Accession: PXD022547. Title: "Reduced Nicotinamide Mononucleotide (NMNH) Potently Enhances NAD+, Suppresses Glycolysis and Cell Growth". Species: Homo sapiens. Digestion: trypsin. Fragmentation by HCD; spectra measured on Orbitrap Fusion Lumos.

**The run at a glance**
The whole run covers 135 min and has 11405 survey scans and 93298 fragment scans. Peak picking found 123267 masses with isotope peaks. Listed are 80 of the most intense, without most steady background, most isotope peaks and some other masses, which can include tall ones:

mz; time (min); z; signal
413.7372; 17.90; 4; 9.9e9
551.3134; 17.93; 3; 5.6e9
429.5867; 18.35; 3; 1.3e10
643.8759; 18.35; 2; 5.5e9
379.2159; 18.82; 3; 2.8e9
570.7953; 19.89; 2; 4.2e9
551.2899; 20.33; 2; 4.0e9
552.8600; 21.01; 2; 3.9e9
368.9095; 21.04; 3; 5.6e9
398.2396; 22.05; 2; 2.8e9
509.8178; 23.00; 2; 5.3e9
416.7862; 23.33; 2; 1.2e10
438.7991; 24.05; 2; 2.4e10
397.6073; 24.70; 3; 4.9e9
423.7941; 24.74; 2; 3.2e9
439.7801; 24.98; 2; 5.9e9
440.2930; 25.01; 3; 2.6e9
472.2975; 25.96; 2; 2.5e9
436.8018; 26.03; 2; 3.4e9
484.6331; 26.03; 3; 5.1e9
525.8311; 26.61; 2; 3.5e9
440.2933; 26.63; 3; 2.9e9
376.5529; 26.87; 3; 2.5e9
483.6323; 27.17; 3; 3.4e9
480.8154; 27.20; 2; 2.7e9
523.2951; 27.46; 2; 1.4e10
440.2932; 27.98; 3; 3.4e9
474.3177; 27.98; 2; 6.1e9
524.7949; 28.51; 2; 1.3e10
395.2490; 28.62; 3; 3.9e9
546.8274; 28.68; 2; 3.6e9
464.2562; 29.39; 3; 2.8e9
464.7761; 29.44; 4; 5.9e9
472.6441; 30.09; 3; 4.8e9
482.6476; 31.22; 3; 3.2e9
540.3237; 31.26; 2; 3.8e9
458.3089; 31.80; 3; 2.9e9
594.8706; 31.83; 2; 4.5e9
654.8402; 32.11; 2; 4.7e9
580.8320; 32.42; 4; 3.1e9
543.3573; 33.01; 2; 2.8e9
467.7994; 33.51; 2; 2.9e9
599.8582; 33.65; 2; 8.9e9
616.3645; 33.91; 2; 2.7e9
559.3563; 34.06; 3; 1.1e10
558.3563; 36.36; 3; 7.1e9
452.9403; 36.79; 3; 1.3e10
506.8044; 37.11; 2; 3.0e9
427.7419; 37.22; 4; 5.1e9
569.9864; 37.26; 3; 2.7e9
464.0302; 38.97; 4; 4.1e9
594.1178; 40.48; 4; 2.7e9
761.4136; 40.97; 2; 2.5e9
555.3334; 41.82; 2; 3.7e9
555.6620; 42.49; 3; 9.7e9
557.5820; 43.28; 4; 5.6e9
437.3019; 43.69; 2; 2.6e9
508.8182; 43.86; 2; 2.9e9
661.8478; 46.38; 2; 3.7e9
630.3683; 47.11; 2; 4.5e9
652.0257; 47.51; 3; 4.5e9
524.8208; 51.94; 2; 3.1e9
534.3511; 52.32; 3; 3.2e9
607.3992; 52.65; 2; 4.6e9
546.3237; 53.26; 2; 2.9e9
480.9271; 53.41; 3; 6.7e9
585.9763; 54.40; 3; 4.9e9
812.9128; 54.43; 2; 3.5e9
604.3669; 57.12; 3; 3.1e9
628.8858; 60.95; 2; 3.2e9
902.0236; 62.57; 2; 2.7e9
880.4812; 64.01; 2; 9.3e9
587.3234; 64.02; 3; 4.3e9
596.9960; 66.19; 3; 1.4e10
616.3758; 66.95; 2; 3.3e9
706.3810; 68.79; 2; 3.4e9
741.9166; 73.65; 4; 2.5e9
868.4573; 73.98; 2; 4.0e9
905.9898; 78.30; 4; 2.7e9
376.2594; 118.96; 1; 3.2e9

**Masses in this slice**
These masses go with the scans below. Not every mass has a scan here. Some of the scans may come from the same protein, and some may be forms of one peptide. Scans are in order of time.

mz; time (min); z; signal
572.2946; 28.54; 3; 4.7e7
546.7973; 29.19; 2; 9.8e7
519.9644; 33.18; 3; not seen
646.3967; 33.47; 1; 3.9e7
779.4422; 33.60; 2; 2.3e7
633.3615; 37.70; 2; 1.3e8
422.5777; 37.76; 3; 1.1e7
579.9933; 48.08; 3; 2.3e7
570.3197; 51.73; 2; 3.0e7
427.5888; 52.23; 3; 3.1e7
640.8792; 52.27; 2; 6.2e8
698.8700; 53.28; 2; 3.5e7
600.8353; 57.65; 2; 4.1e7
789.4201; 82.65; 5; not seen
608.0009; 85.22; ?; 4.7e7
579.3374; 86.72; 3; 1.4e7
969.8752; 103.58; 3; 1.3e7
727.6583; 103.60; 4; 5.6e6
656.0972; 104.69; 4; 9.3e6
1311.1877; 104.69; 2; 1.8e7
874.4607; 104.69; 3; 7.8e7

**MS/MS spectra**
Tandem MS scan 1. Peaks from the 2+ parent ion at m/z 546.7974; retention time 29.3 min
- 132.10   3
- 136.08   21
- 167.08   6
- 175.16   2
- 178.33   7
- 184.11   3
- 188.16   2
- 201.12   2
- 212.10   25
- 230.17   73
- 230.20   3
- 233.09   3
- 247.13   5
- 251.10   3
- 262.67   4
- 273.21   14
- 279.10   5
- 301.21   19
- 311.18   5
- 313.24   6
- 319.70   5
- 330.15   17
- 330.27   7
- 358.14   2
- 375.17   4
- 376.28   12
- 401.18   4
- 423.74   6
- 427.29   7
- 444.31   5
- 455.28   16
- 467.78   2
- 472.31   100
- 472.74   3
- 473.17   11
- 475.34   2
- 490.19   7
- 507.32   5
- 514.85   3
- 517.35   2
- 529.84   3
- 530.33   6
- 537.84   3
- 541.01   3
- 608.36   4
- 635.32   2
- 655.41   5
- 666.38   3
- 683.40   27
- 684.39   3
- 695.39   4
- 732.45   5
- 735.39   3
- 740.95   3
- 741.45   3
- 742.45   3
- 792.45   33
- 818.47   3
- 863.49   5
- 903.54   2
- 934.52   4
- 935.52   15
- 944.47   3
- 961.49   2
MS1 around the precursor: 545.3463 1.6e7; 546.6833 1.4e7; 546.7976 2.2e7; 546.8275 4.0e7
Possible peptides: no reliable match

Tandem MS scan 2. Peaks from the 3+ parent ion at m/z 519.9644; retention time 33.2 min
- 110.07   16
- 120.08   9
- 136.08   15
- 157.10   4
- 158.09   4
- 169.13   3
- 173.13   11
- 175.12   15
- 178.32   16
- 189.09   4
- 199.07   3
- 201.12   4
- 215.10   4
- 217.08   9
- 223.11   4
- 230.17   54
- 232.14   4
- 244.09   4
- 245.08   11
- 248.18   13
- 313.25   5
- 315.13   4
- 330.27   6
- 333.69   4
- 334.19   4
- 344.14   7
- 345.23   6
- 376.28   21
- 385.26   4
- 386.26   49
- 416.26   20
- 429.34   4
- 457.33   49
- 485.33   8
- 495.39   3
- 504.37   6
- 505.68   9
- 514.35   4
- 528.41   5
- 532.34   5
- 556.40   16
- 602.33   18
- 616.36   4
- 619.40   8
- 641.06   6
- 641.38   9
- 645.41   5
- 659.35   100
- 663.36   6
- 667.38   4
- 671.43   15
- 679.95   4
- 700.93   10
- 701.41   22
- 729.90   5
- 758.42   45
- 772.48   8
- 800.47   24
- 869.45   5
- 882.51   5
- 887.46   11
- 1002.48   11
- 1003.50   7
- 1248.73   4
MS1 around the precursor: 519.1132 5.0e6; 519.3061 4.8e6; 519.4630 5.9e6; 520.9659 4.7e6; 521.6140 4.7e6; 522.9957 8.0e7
Possible peptides:
1) VK[TMT6plex]VDEVGGEALGR: 0.99
Peak labels:
* 157.10 = int VG
* 158.09 = y1-NH3
* 175.12 = y1
* 215.10 = int VD
* 217.08 = int DE-CO
* 230.17 = intact tag
* 232.14 = y2
* 244.09 = int GGE
* 245.08 = int DE
* 315.13 = int GGEA
* 344.14 = int VDE
* 345.23 = y3
* 416.26 = y4
* 429.34 = a2
* 457.33 = b2
* 528.41 = a3
* 556.40 = b3
* 602.33 = y6
* 659.35 = y7
* 671.43 = b4
* 758.42 = y8
* 772.48 = a5
* 800.47 = b5
* 869.45 = y9-H2O
* 882.51 = b6-NH3
* 887.46 = y9
* 1002.48 = y10

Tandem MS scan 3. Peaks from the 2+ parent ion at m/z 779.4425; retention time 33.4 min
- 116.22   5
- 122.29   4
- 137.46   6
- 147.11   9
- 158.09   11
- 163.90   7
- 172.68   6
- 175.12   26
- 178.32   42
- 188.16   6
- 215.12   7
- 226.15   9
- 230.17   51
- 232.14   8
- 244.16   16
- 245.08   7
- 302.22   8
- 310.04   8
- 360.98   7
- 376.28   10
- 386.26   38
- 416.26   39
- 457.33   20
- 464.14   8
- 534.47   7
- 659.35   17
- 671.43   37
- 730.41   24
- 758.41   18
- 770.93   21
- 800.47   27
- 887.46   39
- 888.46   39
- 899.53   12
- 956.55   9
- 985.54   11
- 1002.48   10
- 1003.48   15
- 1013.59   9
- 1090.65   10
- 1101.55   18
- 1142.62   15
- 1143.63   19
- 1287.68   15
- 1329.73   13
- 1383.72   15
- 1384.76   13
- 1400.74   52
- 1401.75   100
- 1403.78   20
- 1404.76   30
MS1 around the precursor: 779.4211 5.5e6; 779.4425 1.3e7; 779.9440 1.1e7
Same neutral mass as scan 2, at another charge and at about the same time. Shared peaks include scan 2's b5, y1, y2, y4, y7, y8, y9 and y10.
Possible peptides:
1) VK[TMT6plex]VDEVGGEALGR: 0.99
Peak labels:
* 158.09 = y1-NH3
* 175.12 = y1
* 215.12 = y2-NH3
* 230.17 = intact tag
* 232.14 = y2
* 416.26 = y4
* 457.33 = b2
* 659.35 = y7
* 671.43 = b4
* 758.41 = y8
* 770.93 = precursor-NH3++
* 800.47 = b5
* 887.46 = y9
* 888.46 = y9 M+1
* 899.53 = b6
* 956.55 = b7
* 1002.48 = y10
* 1013.59 = b8
* 1101.55 = y11
* 1142.62 = b9
* 1143.63 = b9 M+1

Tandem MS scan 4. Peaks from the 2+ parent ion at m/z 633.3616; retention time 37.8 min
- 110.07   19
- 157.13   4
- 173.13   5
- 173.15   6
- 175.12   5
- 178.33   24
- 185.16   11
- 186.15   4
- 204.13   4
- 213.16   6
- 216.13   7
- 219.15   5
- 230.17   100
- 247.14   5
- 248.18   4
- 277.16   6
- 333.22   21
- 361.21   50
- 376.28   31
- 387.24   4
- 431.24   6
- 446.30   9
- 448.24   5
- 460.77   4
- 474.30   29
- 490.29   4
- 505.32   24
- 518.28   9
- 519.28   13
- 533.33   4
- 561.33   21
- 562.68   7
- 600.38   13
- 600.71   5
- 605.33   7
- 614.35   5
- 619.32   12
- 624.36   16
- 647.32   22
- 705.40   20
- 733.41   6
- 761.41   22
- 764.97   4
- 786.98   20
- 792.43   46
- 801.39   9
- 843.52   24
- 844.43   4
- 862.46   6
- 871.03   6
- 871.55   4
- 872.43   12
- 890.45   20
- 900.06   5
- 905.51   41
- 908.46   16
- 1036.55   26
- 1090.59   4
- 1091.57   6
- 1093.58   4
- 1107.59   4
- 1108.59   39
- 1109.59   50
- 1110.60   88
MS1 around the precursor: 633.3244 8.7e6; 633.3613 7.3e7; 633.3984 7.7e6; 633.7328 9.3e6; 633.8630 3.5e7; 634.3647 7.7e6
Possible peptides:
1) [TMT6plex]-MLSAEEK[TMT6plex]: 0.90
Peak labels:
* 230.17 = intact tag
* 333.22 = a1
* 361.21 = b1
* 376.28 = y1
* 446.30 = a2
* 474.30 = b2
* 505.32 = y2
* 533.33 = a3
* 561.33 = b3
* 614.35 = b4-H2O
* 624.36 = precursor-H2O++
* 705.40 = y4
* 733.41 = a5
* 761.41 = b5
* 792.43 = y5
* 862.46 = a6
* 872.43 = b6-H2O
* 890.45 = b6
* 905.51 = y6

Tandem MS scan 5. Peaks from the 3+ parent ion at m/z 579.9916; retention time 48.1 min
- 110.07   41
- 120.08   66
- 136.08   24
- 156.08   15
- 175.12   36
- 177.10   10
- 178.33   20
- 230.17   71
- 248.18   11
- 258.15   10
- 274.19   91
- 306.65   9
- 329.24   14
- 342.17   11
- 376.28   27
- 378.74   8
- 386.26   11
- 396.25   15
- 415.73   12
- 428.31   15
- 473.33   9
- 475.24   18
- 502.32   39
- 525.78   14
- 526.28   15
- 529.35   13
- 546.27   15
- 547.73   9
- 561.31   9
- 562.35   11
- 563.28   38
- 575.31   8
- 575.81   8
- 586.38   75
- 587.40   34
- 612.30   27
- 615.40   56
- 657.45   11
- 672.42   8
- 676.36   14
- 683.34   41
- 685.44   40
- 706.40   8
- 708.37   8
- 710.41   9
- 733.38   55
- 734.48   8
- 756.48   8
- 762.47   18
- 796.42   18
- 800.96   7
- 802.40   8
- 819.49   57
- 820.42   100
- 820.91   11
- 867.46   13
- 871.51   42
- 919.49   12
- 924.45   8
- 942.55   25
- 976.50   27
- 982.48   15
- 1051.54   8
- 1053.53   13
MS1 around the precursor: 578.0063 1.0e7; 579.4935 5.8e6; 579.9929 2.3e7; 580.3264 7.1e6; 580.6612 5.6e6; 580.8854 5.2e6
Possible peptides:
1) [TMT6plex]-VVTGVAN[Deamidated]ALAHRYH: 0.99
Peak labels:
* 110.07 = immonium H
* 136.08 = immonium Y
* 156.08 = y1
* 230.17 = intact tag
* 258.15 = int VTG
* 306.65 = y4++
* 329.24 = b1
* 342.17 = y5++
* 428.31 = b2
* 475.24 = y3
* 529.35 = b3
* 586.38 = b4
* 612.30 = y4
* 657.45 = a5
* 683.34 = y5
* 685.44 = b5
* 756.48 = b6
* 796.42 = y6
* 867.46 = y7
* 871.51 = b7
* 942.55 = b8
* 982.48 = y8
* 1053.53 = y9

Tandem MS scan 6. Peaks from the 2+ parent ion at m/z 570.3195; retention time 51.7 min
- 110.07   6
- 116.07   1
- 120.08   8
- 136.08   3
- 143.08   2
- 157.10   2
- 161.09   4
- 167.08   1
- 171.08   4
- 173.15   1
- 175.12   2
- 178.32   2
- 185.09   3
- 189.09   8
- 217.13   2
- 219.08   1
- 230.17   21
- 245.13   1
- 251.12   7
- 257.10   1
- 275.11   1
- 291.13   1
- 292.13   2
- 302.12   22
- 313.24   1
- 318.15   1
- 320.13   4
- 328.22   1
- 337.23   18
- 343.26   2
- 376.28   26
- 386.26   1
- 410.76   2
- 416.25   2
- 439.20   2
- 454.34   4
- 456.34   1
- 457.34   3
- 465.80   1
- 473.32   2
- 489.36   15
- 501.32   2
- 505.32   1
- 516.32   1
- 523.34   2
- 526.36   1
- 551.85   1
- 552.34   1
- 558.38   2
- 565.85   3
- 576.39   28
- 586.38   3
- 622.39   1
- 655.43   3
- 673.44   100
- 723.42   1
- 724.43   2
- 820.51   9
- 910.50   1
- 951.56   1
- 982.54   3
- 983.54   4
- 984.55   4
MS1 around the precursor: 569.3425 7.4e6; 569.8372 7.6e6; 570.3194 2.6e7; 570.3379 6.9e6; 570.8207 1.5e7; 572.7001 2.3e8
Possible peptides:
1) TSMFPSLK[TMT6plex]: 0.99
Peak labels:
* 120.08 = immonium F
* 157.10 = int PS-CO
* 161.09 = a2
* 167.08 = int PS-H2O
* 171.08 = b2-H2O
* 185.09 = int PS
* 189.09 = b2
* 217.13 = int FP-CO
* 219.08 = int SM
* 230.17 = intact tag
* 245.13 = int FP
* 292.13 = a3
* 302.12 = b3-H2O
* 320.13 = b3
* 328.22 = y4-H2O++
* 337.23 = y4++
* 376.28 = y1
* 410.76 = y5++
* 489.36 = y2
* 558.38 = y3-H2O
* 576.39 = y3
* 655.43 = y4-H2O
* 673.44 = y4
* 820.51 = y5
* 951.56 = y6

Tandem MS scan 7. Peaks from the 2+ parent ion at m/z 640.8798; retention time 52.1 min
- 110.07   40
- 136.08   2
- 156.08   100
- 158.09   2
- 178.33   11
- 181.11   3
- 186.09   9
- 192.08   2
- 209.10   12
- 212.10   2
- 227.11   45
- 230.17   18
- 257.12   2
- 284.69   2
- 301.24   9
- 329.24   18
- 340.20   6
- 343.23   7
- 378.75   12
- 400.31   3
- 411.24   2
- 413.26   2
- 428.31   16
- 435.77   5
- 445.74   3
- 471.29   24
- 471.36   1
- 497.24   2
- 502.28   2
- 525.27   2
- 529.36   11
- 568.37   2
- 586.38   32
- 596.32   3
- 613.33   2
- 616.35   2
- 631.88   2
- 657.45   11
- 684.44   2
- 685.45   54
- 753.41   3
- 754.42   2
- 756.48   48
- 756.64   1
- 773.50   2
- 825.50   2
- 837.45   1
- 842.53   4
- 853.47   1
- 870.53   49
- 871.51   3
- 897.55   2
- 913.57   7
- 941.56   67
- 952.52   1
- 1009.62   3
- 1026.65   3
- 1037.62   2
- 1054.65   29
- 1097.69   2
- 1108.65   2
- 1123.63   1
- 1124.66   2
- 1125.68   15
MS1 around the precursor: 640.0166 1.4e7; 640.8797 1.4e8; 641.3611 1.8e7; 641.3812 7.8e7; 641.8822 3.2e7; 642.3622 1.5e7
Compared with scan 5, this peptide measures about 457.21 Da lighter. Recurring here: that scan's b1, b2, b3, b4, b5, b6 and y1. Moved by the same mass: that scan's y8 to 525.27 (y5 here), y9 to 596.32 (y6 here).
Possible peptides:
1) [TMT6plex]-VVTGVANALAH: 0.99
Peak labels:
* 110.07 = immonium H
* 156.08 = y1
* 158.09 = int AN-CO
* 186.09 = int AN
* 209.10 = y2-H2O
* 227.11 = y2
* 230.17 = intact tag
* 257.12 = int ANA
* 301.24 = a1
* 329.24 = b1
* 340.20 = y3
* 400.31 = a2
* 411.24 = y4
* 428.31 = b2
* 525.27 = y5
* 529.36 = b3
* 568.37 = b4-H2O
* 586.38 = b4
* 596.32 = y6
* 631.88 = precursor-H2O++
* 657.45 = a5
* 685.45 = b5
* 756.48 = b6
* 842.53 = a7
* 870.53 = b7
* 913.57 = a8
* 941.56 = b8
* 952.52 = y10
* 1026.65 = a9
* 1037.62 = b9-NH3
* 1054.65 = b9
* 1097.69 = a10
* 1125.68 = b10

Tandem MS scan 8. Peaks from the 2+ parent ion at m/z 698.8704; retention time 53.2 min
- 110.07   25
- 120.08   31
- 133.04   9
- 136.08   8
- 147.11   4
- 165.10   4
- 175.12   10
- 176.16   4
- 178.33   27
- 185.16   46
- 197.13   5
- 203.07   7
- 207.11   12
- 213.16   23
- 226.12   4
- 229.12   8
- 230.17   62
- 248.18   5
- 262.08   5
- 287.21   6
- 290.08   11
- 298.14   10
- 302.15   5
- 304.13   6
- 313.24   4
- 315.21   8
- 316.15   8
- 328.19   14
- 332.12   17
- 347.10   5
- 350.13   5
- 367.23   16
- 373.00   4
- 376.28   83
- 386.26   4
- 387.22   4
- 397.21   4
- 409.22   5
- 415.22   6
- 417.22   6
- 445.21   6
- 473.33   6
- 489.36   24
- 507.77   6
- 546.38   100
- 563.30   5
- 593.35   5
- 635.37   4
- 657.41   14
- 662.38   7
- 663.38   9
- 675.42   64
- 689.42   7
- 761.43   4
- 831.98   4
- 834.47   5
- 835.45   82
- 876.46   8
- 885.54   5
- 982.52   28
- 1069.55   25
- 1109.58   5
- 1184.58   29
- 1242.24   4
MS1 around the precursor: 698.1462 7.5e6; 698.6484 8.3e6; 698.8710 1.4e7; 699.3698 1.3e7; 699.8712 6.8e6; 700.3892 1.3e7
Possible peptides:
1) VLDSFC[Carbamidomethyl]EGLK[TMT6plex]: 0.99
Peak labels:
* 120.08 = immonium F
* 133.04 = immonium C(cam)
* 185.16 = a2
* 203.07 = int DS
* 213.16 = b2
* 229.12 = int LD
* 230.17 = intact tag
* 262.08 = int C[Carbamidomethyl]E-CO
* 290.08 = int C[Carbamidomethyl]E
* 298.14 = int LDS-H2O
* 316.15 = int LDS
* 328.19 = b3
* 332.12 = int DSF-H2O
* 347.10 = int C[Carbamidomethyl]EG
* 350.13 = int DSF
* 376.28 = y1
* 387.22 = a4
* 397.21 = b4-H2O
* 409.22 = y5-H2O++
* 415.22 = b4
* 489.36 = y2
* 546.38 = y3
* 657.41 = y4-H2O
* 675.42 = y4
* 835.45 = y5
* 982.52 = y6
* 1069.55 = y7
* 1184.58 = y8

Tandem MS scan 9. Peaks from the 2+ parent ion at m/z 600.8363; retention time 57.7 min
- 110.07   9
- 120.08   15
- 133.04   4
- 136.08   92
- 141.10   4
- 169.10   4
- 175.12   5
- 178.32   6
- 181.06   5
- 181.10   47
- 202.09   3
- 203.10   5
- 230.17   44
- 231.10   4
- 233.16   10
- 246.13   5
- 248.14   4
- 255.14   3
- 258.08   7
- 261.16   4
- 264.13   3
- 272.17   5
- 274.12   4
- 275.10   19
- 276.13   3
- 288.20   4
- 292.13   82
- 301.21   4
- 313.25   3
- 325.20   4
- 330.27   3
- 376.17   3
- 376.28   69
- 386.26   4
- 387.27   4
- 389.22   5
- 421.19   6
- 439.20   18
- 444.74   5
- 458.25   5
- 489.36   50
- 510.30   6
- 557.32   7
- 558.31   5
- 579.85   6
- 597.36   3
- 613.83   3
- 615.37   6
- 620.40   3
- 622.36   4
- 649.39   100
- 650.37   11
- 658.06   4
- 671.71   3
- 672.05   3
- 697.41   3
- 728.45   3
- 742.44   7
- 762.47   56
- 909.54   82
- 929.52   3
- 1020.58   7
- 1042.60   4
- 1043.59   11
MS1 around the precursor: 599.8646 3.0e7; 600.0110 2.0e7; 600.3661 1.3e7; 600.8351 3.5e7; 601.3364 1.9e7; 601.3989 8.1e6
Possible peptides:
1) YQFLC[Carbamidomethyl]LK[TMT6plex]: 0.99
Peak labels:
* 120.08 = immonium F
* 133.04 = immonium C(cam)
* 136.08 = immonium Y
* 230.17 = intact tag
* 233.16 = int FL-CO
* 248.14 = int QF-CO
* 261.16 = int FL
* 264.13 = a2
* 274.12 = b2-H2O
* 275.10 = b2-NH3
* 276.13 = int QF
* 292.13 = b2
* 376.28 = y1
* 389.22 = int QFL
* 421.19 = b3-H2O
* 439.20 = b3
* 489.36 = y2
* 649.39 = y3
* 762.47 = y4
* 909.54 = y5
* 1020.58 = y6-NH3

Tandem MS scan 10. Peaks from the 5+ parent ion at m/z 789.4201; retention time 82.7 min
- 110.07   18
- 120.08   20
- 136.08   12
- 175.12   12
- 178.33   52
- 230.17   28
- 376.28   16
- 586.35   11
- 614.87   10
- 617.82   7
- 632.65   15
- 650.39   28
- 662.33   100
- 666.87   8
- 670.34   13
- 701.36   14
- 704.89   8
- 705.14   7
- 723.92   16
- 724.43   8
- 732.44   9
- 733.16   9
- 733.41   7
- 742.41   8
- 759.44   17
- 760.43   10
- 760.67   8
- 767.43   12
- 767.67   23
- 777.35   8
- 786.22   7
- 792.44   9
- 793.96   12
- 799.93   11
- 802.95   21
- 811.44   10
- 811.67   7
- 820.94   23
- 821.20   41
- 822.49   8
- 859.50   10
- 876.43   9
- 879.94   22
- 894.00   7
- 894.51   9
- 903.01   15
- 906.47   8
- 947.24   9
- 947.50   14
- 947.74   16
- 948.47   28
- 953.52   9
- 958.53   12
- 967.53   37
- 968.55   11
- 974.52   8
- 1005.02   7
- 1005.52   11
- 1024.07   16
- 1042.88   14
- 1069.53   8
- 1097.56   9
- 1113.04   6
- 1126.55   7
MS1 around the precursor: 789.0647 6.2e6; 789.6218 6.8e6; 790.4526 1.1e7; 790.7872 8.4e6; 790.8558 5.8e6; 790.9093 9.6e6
Possible peptides:
1) [TMT6plex]-QLDDLK[TMT6plex]GAFASLSELHC[Carbamidomethyl]DK[TMT6plex]LHVDPENFR isolated at M+1: 0.99
Peak labels:
* 110.07 = immonium H
* 120.08 = immonium F
* 175.12 = y1
* 230.17 = intact tag
* 586.35 = b3
* 614.87 = b7++
* 632.65 = y13+++
* 650.39 = b8++
* 662.33 = y5
* 670.34 = y14+++
* 701.36 = b4
* 723.92 = b9++
* 733.41 = y10-H2O++
* 742.41 = y10++
* 759.44 = b10++
* 777.35 = y6
* 793.96 = b11-H2O++
* 799.93 = y11++
* 802.95 = b11++
* 859.50 = b12++
* 876.43 = y7
* 879.94 = y12++
* 894.00 = b13-H2O++
* 903.01 = b13++
* 948.47 = y13++
* 958.53 = b14-H2O++
* 967.53 = b14++
* 1005.02 = y14++
* 1005.52 = y14++ M+1
* 1024.07 = b15++
* 1069.53 = y15++
* 1113.04 = y16++
* 1126.55 = y9

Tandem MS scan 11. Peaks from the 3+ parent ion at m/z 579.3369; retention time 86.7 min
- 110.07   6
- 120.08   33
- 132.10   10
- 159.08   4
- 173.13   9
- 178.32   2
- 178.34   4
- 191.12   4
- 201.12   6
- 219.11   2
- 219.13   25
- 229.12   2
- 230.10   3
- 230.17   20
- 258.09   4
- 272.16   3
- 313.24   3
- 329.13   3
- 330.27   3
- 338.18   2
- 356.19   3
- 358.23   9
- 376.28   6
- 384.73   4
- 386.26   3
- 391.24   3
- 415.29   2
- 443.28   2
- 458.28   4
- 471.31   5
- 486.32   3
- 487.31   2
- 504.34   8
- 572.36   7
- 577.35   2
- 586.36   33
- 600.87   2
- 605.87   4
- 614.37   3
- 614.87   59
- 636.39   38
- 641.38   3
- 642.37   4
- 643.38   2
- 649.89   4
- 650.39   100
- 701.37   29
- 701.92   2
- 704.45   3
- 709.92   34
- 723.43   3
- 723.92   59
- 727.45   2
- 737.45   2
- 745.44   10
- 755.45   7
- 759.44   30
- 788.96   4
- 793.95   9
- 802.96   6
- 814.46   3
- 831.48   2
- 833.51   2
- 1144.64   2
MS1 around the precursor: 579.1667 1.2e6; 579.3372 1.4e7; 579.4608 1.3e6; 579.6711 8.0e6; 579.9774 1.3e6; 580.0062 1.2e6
Possible peptides:
1) [TMT6plex]-QLDDLK[TMT6plex]GAFASL: 0.99
Peak labels:
* 120.08 = immonium F
* 132.10 = y1
* 159.08 = int AS
* 191.12 = int AF-CO
* 201.12 = y2-H2O
* 219.11 = int AF
* 219.13 = y2
* 229.12 = int LD
* 230.17 = intact tag
* 272.16 = y3-H2O
* 358.23 = b1
* 415.29 = int K[TMT6plex]G
* 471.31 = b2
* 486.32 = int K[TMT6plex]GA
* 577.35 = b6-H2O++
* 586.36 = b6++
* 605.87 = b7-H2O++
* 614.87 = b7++
* 641.38 = b8-H2O++
* 650.39 = b8++
* 701.37 = b4
* 723.92 = b9++
* 759.44 = b10++
* 793.95 = b11-H2O++
* 802.96 = b11++
* 814.46 = b5

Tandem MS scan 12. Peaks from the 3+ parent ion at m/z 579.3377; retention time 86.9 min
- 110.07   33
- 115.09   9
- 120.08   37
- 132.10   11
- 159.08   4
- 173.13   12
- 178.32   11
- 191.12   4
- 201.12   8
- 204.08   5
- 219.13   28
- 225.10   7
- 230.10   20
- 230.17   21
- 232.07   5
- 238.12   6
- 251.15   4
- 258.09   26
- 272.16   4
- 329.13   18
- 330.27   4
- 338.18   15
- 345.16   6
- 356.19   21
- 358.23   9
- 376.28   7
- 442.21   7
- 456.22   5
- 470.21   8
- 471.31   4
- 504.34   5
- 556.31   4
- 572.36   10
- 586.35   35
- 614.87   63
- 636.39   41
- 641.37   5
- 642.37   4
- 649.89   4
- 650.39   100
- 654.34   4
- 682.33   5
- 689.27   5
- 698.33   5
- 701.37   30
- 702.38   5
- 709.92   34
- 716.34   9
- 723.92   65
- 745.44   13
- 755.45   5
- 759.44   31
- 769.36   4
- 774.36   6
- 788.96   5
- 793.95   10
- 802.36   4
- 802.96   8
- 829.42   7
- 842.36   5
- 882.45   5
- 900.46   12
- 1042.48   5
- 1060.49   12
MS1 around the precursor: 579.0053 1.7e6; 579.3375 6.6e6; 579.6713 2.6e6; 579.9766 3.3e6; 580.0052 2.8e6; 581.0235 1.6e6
The same precursor as scan 11 and at about the same time. Recurring here: that scan's b6++, b7++, b8++, b9++, b10++, b11++, y1 and y2.
Possible peptides:
1) [TMT6plex]-QLDDLK[TMT6plex]GAFASL: 0.99
Peak labels:
* 120.08 = immonium F
* 132.10 = y1
* 159.08 = int AS
* 201.12 = y2-H2O
* 219.13 = y2
* 230.17 = intact tag
* 272.16 = y3-H2O
* 358.23 = b1
* 471.31 = b2
* 586.35 = b6++
* 614.87 = b7++
* 650.39 = b8++
* 701.37 = b4
* 723.92 = b9++
* 759.44 = b10++
* 793.95 = b11-H2O++
* 802.96 = b11++

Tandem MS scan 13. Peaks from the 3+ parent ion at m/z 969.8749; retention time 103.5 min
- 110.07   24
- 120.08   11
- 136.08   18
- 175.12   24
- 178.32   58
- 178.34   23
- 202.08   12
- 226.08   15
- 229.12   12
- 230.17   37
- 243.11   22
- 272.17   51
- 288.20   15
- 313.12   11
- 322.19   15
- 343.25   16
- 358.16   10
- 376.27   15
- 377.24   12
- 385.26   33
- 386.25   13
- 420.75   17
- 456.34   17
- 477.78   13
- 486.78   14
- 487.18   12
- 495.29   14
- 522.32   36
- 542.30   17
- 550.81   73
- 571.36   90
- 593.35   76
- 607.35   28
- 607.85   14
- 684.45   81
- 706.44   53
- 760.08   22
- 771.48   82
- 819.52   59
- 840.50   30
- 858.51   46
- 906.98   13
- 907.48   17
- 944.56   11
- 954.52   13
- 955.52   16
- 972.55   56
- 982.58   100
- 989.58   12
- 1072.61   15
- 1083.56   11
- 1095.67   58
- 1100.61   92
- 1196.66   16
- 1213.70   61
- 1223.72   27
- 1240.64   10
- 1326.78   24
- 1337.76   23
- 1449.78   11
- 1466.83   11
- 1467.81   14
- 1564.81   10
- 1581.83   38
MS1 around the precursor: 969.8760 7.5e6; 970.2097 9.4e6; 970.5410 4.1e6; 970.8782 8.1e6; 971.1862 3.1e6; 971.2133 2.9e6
Possible peptides:
1) [TMT6plex]-LLDLSSNQLIDENQLYLIAHLPR: 0.99
Peak labels:
* 110.07 = immonium H
* 136.08 = immonium Y
* 175.12 = y1
* 202.08 = int SN
* 229.12 = int LD
* 230.17 = intact tag
* 243.11 = int NQ
* 272.17 = y2
* 322.19 = int IAH
* 343.25 = b1
* 358.16 = int IDE
* 385.26 = y3
* 456.34 = b2
* 487.18 = int DENQ
* 522.32 = y4
* 571.36 = b3
* 593.35 = y5
* 684.45 = b4
* 706.44 = y6
* 771.48 = b5
* 819.52 = y7
* 840.50 = b6-H2O
* 858.51 = b6
* 944.56 = a7
* 955.52 = b7-NH3
* 972.55 = b7
* 982.58 = y8
* 1095.67 = y9
* 1100.61 = b8
* 1213.70 = b9
* 1223.72 = y10
* 1326.78 = b10
* 1337.76 = y11
* 1449.78 = y12-NH3
* 1564.81 = y13-NH3
* 1581.83 = y13

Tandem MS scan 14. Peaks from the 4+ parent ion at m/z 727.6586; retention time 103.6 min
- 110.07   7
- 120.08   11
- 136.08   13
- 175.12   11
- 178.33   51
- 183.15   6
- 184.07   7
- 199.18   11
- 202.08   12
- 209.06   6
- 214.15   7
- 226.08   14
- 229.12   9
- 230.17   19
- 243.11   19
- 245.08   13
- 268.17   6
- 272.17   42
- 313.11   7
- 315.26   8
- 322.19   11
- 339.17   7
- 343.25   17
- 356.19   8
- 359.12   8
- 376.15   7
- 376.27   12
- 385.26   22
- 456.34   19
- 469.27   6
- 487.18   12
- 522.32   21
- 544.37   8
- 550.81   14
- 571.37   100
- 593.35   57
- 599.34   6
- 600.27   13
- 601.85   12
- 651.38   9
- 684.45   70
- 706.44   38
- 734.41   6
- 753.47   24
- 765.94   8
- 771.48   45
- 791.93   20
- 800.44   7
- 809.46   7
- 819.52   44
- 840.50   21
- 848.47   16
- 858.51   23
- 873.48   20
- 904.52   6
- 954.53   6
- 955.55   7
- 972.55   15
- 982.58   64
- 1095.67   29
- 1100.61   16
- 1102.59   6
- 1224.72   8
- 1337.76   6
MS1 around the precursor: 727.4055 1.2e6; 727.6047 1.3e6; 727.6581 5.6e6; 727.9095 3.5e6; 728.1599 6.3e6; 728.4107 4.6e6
The same neutral mass as scan 13, at another charge and at about the same time. The peaks in common include that scan's y3, y4, y5, y6, y7, y8, y9 and y11.
Possible peptides:
1) [TMT6plex]-LLDLSSNQLIDENQLYLIAHLPR: 0.99
Peak labels:
* 110.07 = immonium H
* 136.08 = immonium Y
* 175.12 = y1
* 184.07 = int SN-H2O
* 202.08 = int SN
* 229.12 = int LD
* 230.17 = intact tag
* 243.11 = int NQ
* 245.08 = int DE
* 272.17 = y2
* 315.26 = a1
* 322.19 = int IAH
* 343.25 = b1
* 356.19 = int NQL
* 359.12 = int DEN
* 385.26 = y3
* 456.34 = b2
* 487.18 = int DENQ
* 522.32 = y4
* 571.37 = b3
* 593.35 = y5
* 684.45 = b4
* 706.44 = y6
* 753.47 = b5-H2O
* 771.48 = b5
* 819.52 = y7
* 840.50 = b6-H2O
* 858.51 = b6
* 972.55 = b7
* 982.58 = y8
* 1095.67 = y9
* 1100.61 = b8
* 1337.76 = y11

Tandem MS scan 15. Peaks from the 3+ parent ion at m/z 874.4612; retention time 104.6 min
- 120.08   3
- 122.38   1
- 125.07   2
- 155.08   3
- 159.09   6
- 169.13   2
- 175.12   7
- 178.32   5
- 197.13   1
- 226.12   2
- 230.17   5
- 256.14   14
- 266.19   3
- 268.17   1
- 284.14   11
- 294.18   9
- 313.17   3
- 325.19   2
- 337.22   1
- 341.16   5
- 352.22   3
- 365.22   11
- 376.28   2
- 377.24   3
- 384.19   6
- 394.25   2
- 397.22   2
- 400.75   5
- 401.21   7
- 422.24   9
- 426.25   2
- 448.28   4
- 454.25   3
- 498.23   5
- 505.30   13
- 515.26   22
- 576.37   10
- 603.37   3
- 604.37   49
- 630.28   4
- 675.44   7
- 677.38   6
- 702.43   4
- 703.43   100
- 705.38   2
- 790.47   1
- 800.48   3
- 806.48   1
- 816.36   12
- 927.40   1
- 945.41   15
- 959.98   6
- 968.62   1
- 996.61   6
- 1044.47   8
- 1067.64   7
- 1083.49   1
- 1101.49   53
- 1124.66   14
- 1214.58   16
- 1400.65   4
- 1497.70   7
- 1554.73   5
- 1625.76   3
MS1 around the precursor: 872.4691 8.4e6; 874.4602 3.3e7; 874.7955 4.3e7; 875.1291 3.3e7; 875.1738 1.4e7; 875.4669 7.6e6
Possible peptides:
1) [TMT6plex]-FAGVVPPVAGPWLGVEWDNPER: 0.99
Peak labels:
* 120.08 = immonium F
* 155.08 = int GP
* 159.09 = immonium W
* 169.13 = int VP-CO
* 175.12 = y1
* 197.13 = int VP
* 226.12 = int AGP
* 230.17 = intact tag
* 256.14 = int PW-CO
* 268.17 = int PVA
* 284.14 = int PW
* 294.18 = int VPP
* 325.19 = int PVAG
* 341.16 = int GPW
* 365.22 = int PPVA
* 377.24 = b1
* 397.22 = int PWL
* 401.21 = y3
* 422.24 = int PPVAG
* 448.28 = b2
* 454.25 = int GPWL
* 498.23 = y4-NH3
* 505.30 = b3
* 515.26 = y4
* 576.37 = a4
* 604.37 = b4
* 630.28 = y5
* 675.44 = a5
* 703.43 = b5
* 800.48 = b6
* 816.36 = y6
* 927.40 = y7-H2O
* 945.41 = y7
* 959.98 = y17++
* 968.62 = a8
* 996.61 = b8
* 1044.47 = y8
* 1067.64 = b9
* 1083.49 = y9-H2O
* 1101.49 = y9
* 1124.66 = b10
* 1214.58 = y10
* 1400.65 = y11
* 1497.70 = y12
* 1554.73 = y13
* 1625.76 = y14

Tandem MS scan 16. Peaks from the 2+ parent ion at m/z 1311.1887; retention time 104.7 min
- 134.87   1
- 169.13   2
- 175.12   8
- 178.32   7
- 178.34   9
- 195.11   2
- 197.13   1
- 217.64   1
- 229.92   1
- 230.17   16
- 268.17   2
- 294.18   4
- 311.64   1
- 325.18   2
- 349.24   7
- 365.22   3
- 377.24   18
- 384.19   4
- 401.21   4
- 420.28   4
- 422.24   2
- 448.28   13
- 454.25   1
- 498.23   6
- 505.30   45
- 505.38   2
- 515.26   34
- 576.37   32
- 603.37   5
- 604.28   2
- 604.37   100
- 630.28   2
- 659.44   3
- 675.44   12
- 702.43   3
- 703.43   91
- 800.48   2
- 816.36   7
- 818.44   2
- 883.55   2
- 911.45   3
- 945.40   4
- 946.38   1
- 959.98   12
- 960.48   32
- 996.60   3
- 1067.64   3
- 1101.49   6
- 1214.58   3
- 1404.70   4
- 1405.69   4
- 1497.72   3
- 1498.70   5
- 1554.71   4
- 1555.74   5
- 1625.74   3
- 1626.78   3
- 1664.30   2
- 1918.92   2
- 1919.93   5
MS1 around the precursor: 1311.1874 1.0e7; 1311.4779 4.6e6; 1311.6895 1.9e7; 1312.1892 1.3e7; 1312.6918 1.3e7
Same neutral mass as scan 15, at another charge and at about the same time. Recurring here: scan 15's y4, y5, y6, y7, y9, y10, y12 and y17++.
Possible peptides:
1) [TMT6plex]-FAGVVPPVAGPWLGVEWDNPER: 0.99
Peak labels:
* 169.13 = int VP-CO
* 175.12 = y1
* 195.11 = int PP
* 197.13 = int VP
* 230.17 = intact tag
* 268.17 = int PVA
* 294.18 = int VPP
* 325.18 = int PVAG
* 349.24 = a1
* 365.22 = int PPVA
* 377.24 = b1
* 384.19 = y3-NH3
* 401.21 = y3
* 420.28 = a2
* 422.24 = int PPVAG
* 448.28 = b2
* 498.23 = y4-NH3
* 505.30 = b3
* 515.26 = y4
* 576.37 = a4
* 604.37 = b4
* 630.28 = y5
* 675.44 = a5
* 703.43 = b5
* 800.48 = b6
* 816.36 = y6
* 911.45 = y16++
* 945.40 = y7
* 959.98 = y17++
* 996.60 = b8
* 1067.64 = b9
* 1101.49 = y9
* 1214.58 = y10
* 1497.72 = y12
* 1918.92 = y17

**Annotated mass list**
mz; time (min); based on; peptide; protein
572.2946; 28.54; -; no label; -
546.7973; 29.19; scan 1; no label; -
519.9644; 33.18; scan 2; VK[TMT6plex]VDEVGGEALGR; Hemoglobin fetal subunit beta (P02081) of Bos taurus (or a close relative), a contaminant
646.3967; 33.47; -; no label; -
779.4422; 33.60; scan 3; VK[TMT6plex]VDEVGGEALGR; Hemoglobin fetal subunit beta (P02081) of Bos taurus (or a close relative), a contaminant
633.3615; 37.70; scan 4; [TMT6plex]-MLSAEEK[TMT6plex]; Hemoglobin fetal subunit beta (P02081) of Bos taurus (or a close relative), a contaminant
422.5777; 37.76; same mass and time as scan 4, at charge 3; [TMT6plex]-MLSAEEK[TMT6plex]; Hemoglobin fetal subunit beta (P02081) of Bos taurus (or a close relative), a contaminant
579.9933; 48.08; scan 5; [TMT6plex]-VVTGVAN[Deamidated]ALAHRYH; Hemoglobin fetal subunit beta (P02081) of Bos taurus (or a close relative), a contaminant
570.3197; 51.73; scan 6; TSMFPSLK[TMT6plex]; TBCE
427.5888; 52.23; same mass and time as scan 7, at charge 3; [TMT6plex]-VVTGVANALAH; Hemoglobin fetal subunit beta (P02081) of Bos taurus (or a close relative), a contaminant
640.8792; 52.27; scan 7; [TMT6plex]-VVTGVANALAH; Hemoglobin fetal subunit beta (P02081) of Bos taurus (or a close relative), a contaminant
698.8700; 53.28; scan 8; VLDSFC[Carbamidomethyl]EGLK[TMT6plex]; Hemoglobin fetal subunit beta (P02081) of Bos taurus (or a close relative), a contaminant
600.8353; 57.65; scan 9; YQFLC[Carbamidomethyl]LK[TMT6plex]; TBCE
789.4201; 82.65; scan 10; [TMT6plex]-QLDDLK[TMT6plex]GAFASLSELHC[Carbamidomethyl]DK[TMT6plex]LHVDPENFR isolated at M+1; Hemoglobin fetal subunit beta (P02081) of Bos taurus (or a close relative), a contaminant
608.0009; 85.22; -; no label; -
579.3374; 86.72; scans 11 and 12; [TMT6plex]-QLDDLK[TMT6plex]GAFASL; Hemoglobin fetal subunit beta (P02081) of Bos taurus (or a close relative), a contaminant
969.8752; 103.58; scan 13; [TMT6plex]-LLDLSSNQLIDENQLYLIAHLPR; TBCE
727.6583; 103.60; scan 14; [TMT6plex]-LLDLSSNQLIDENQLYLIAHLPR; TBCE
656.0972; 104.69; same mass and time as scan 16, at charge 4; [TMT6plex]-FAGVVPPVAGPWLGVEWDNPER; TBCE
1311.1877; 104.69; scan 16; [TMT6plex]-FAGVVPPVAGPWLGVEWDNPER; TBCE
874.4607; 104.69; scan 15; [TMT6plex]-FAGVVPPVAGPWLGVEWDNPER; TBCE

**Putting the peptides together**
- Scans 2, 3, 4, 5, 7, 8, 10, 11 and 12: 7 peptides of Hemoglobin fetal subunit beta (P02081, Bos taurus), a common contaminant. These scans cover residues 1-7, 17-29, 66-103 and 132-145 of its 145 residues.
- Scans 6, 9, 13, 14, 15 and 16: 4 peptides of Tubulin-specific chaperone E (TBCE, Q15813). These scans cover residues 25-46, 256-278, 303-310 and 418-424 of its 527 residues.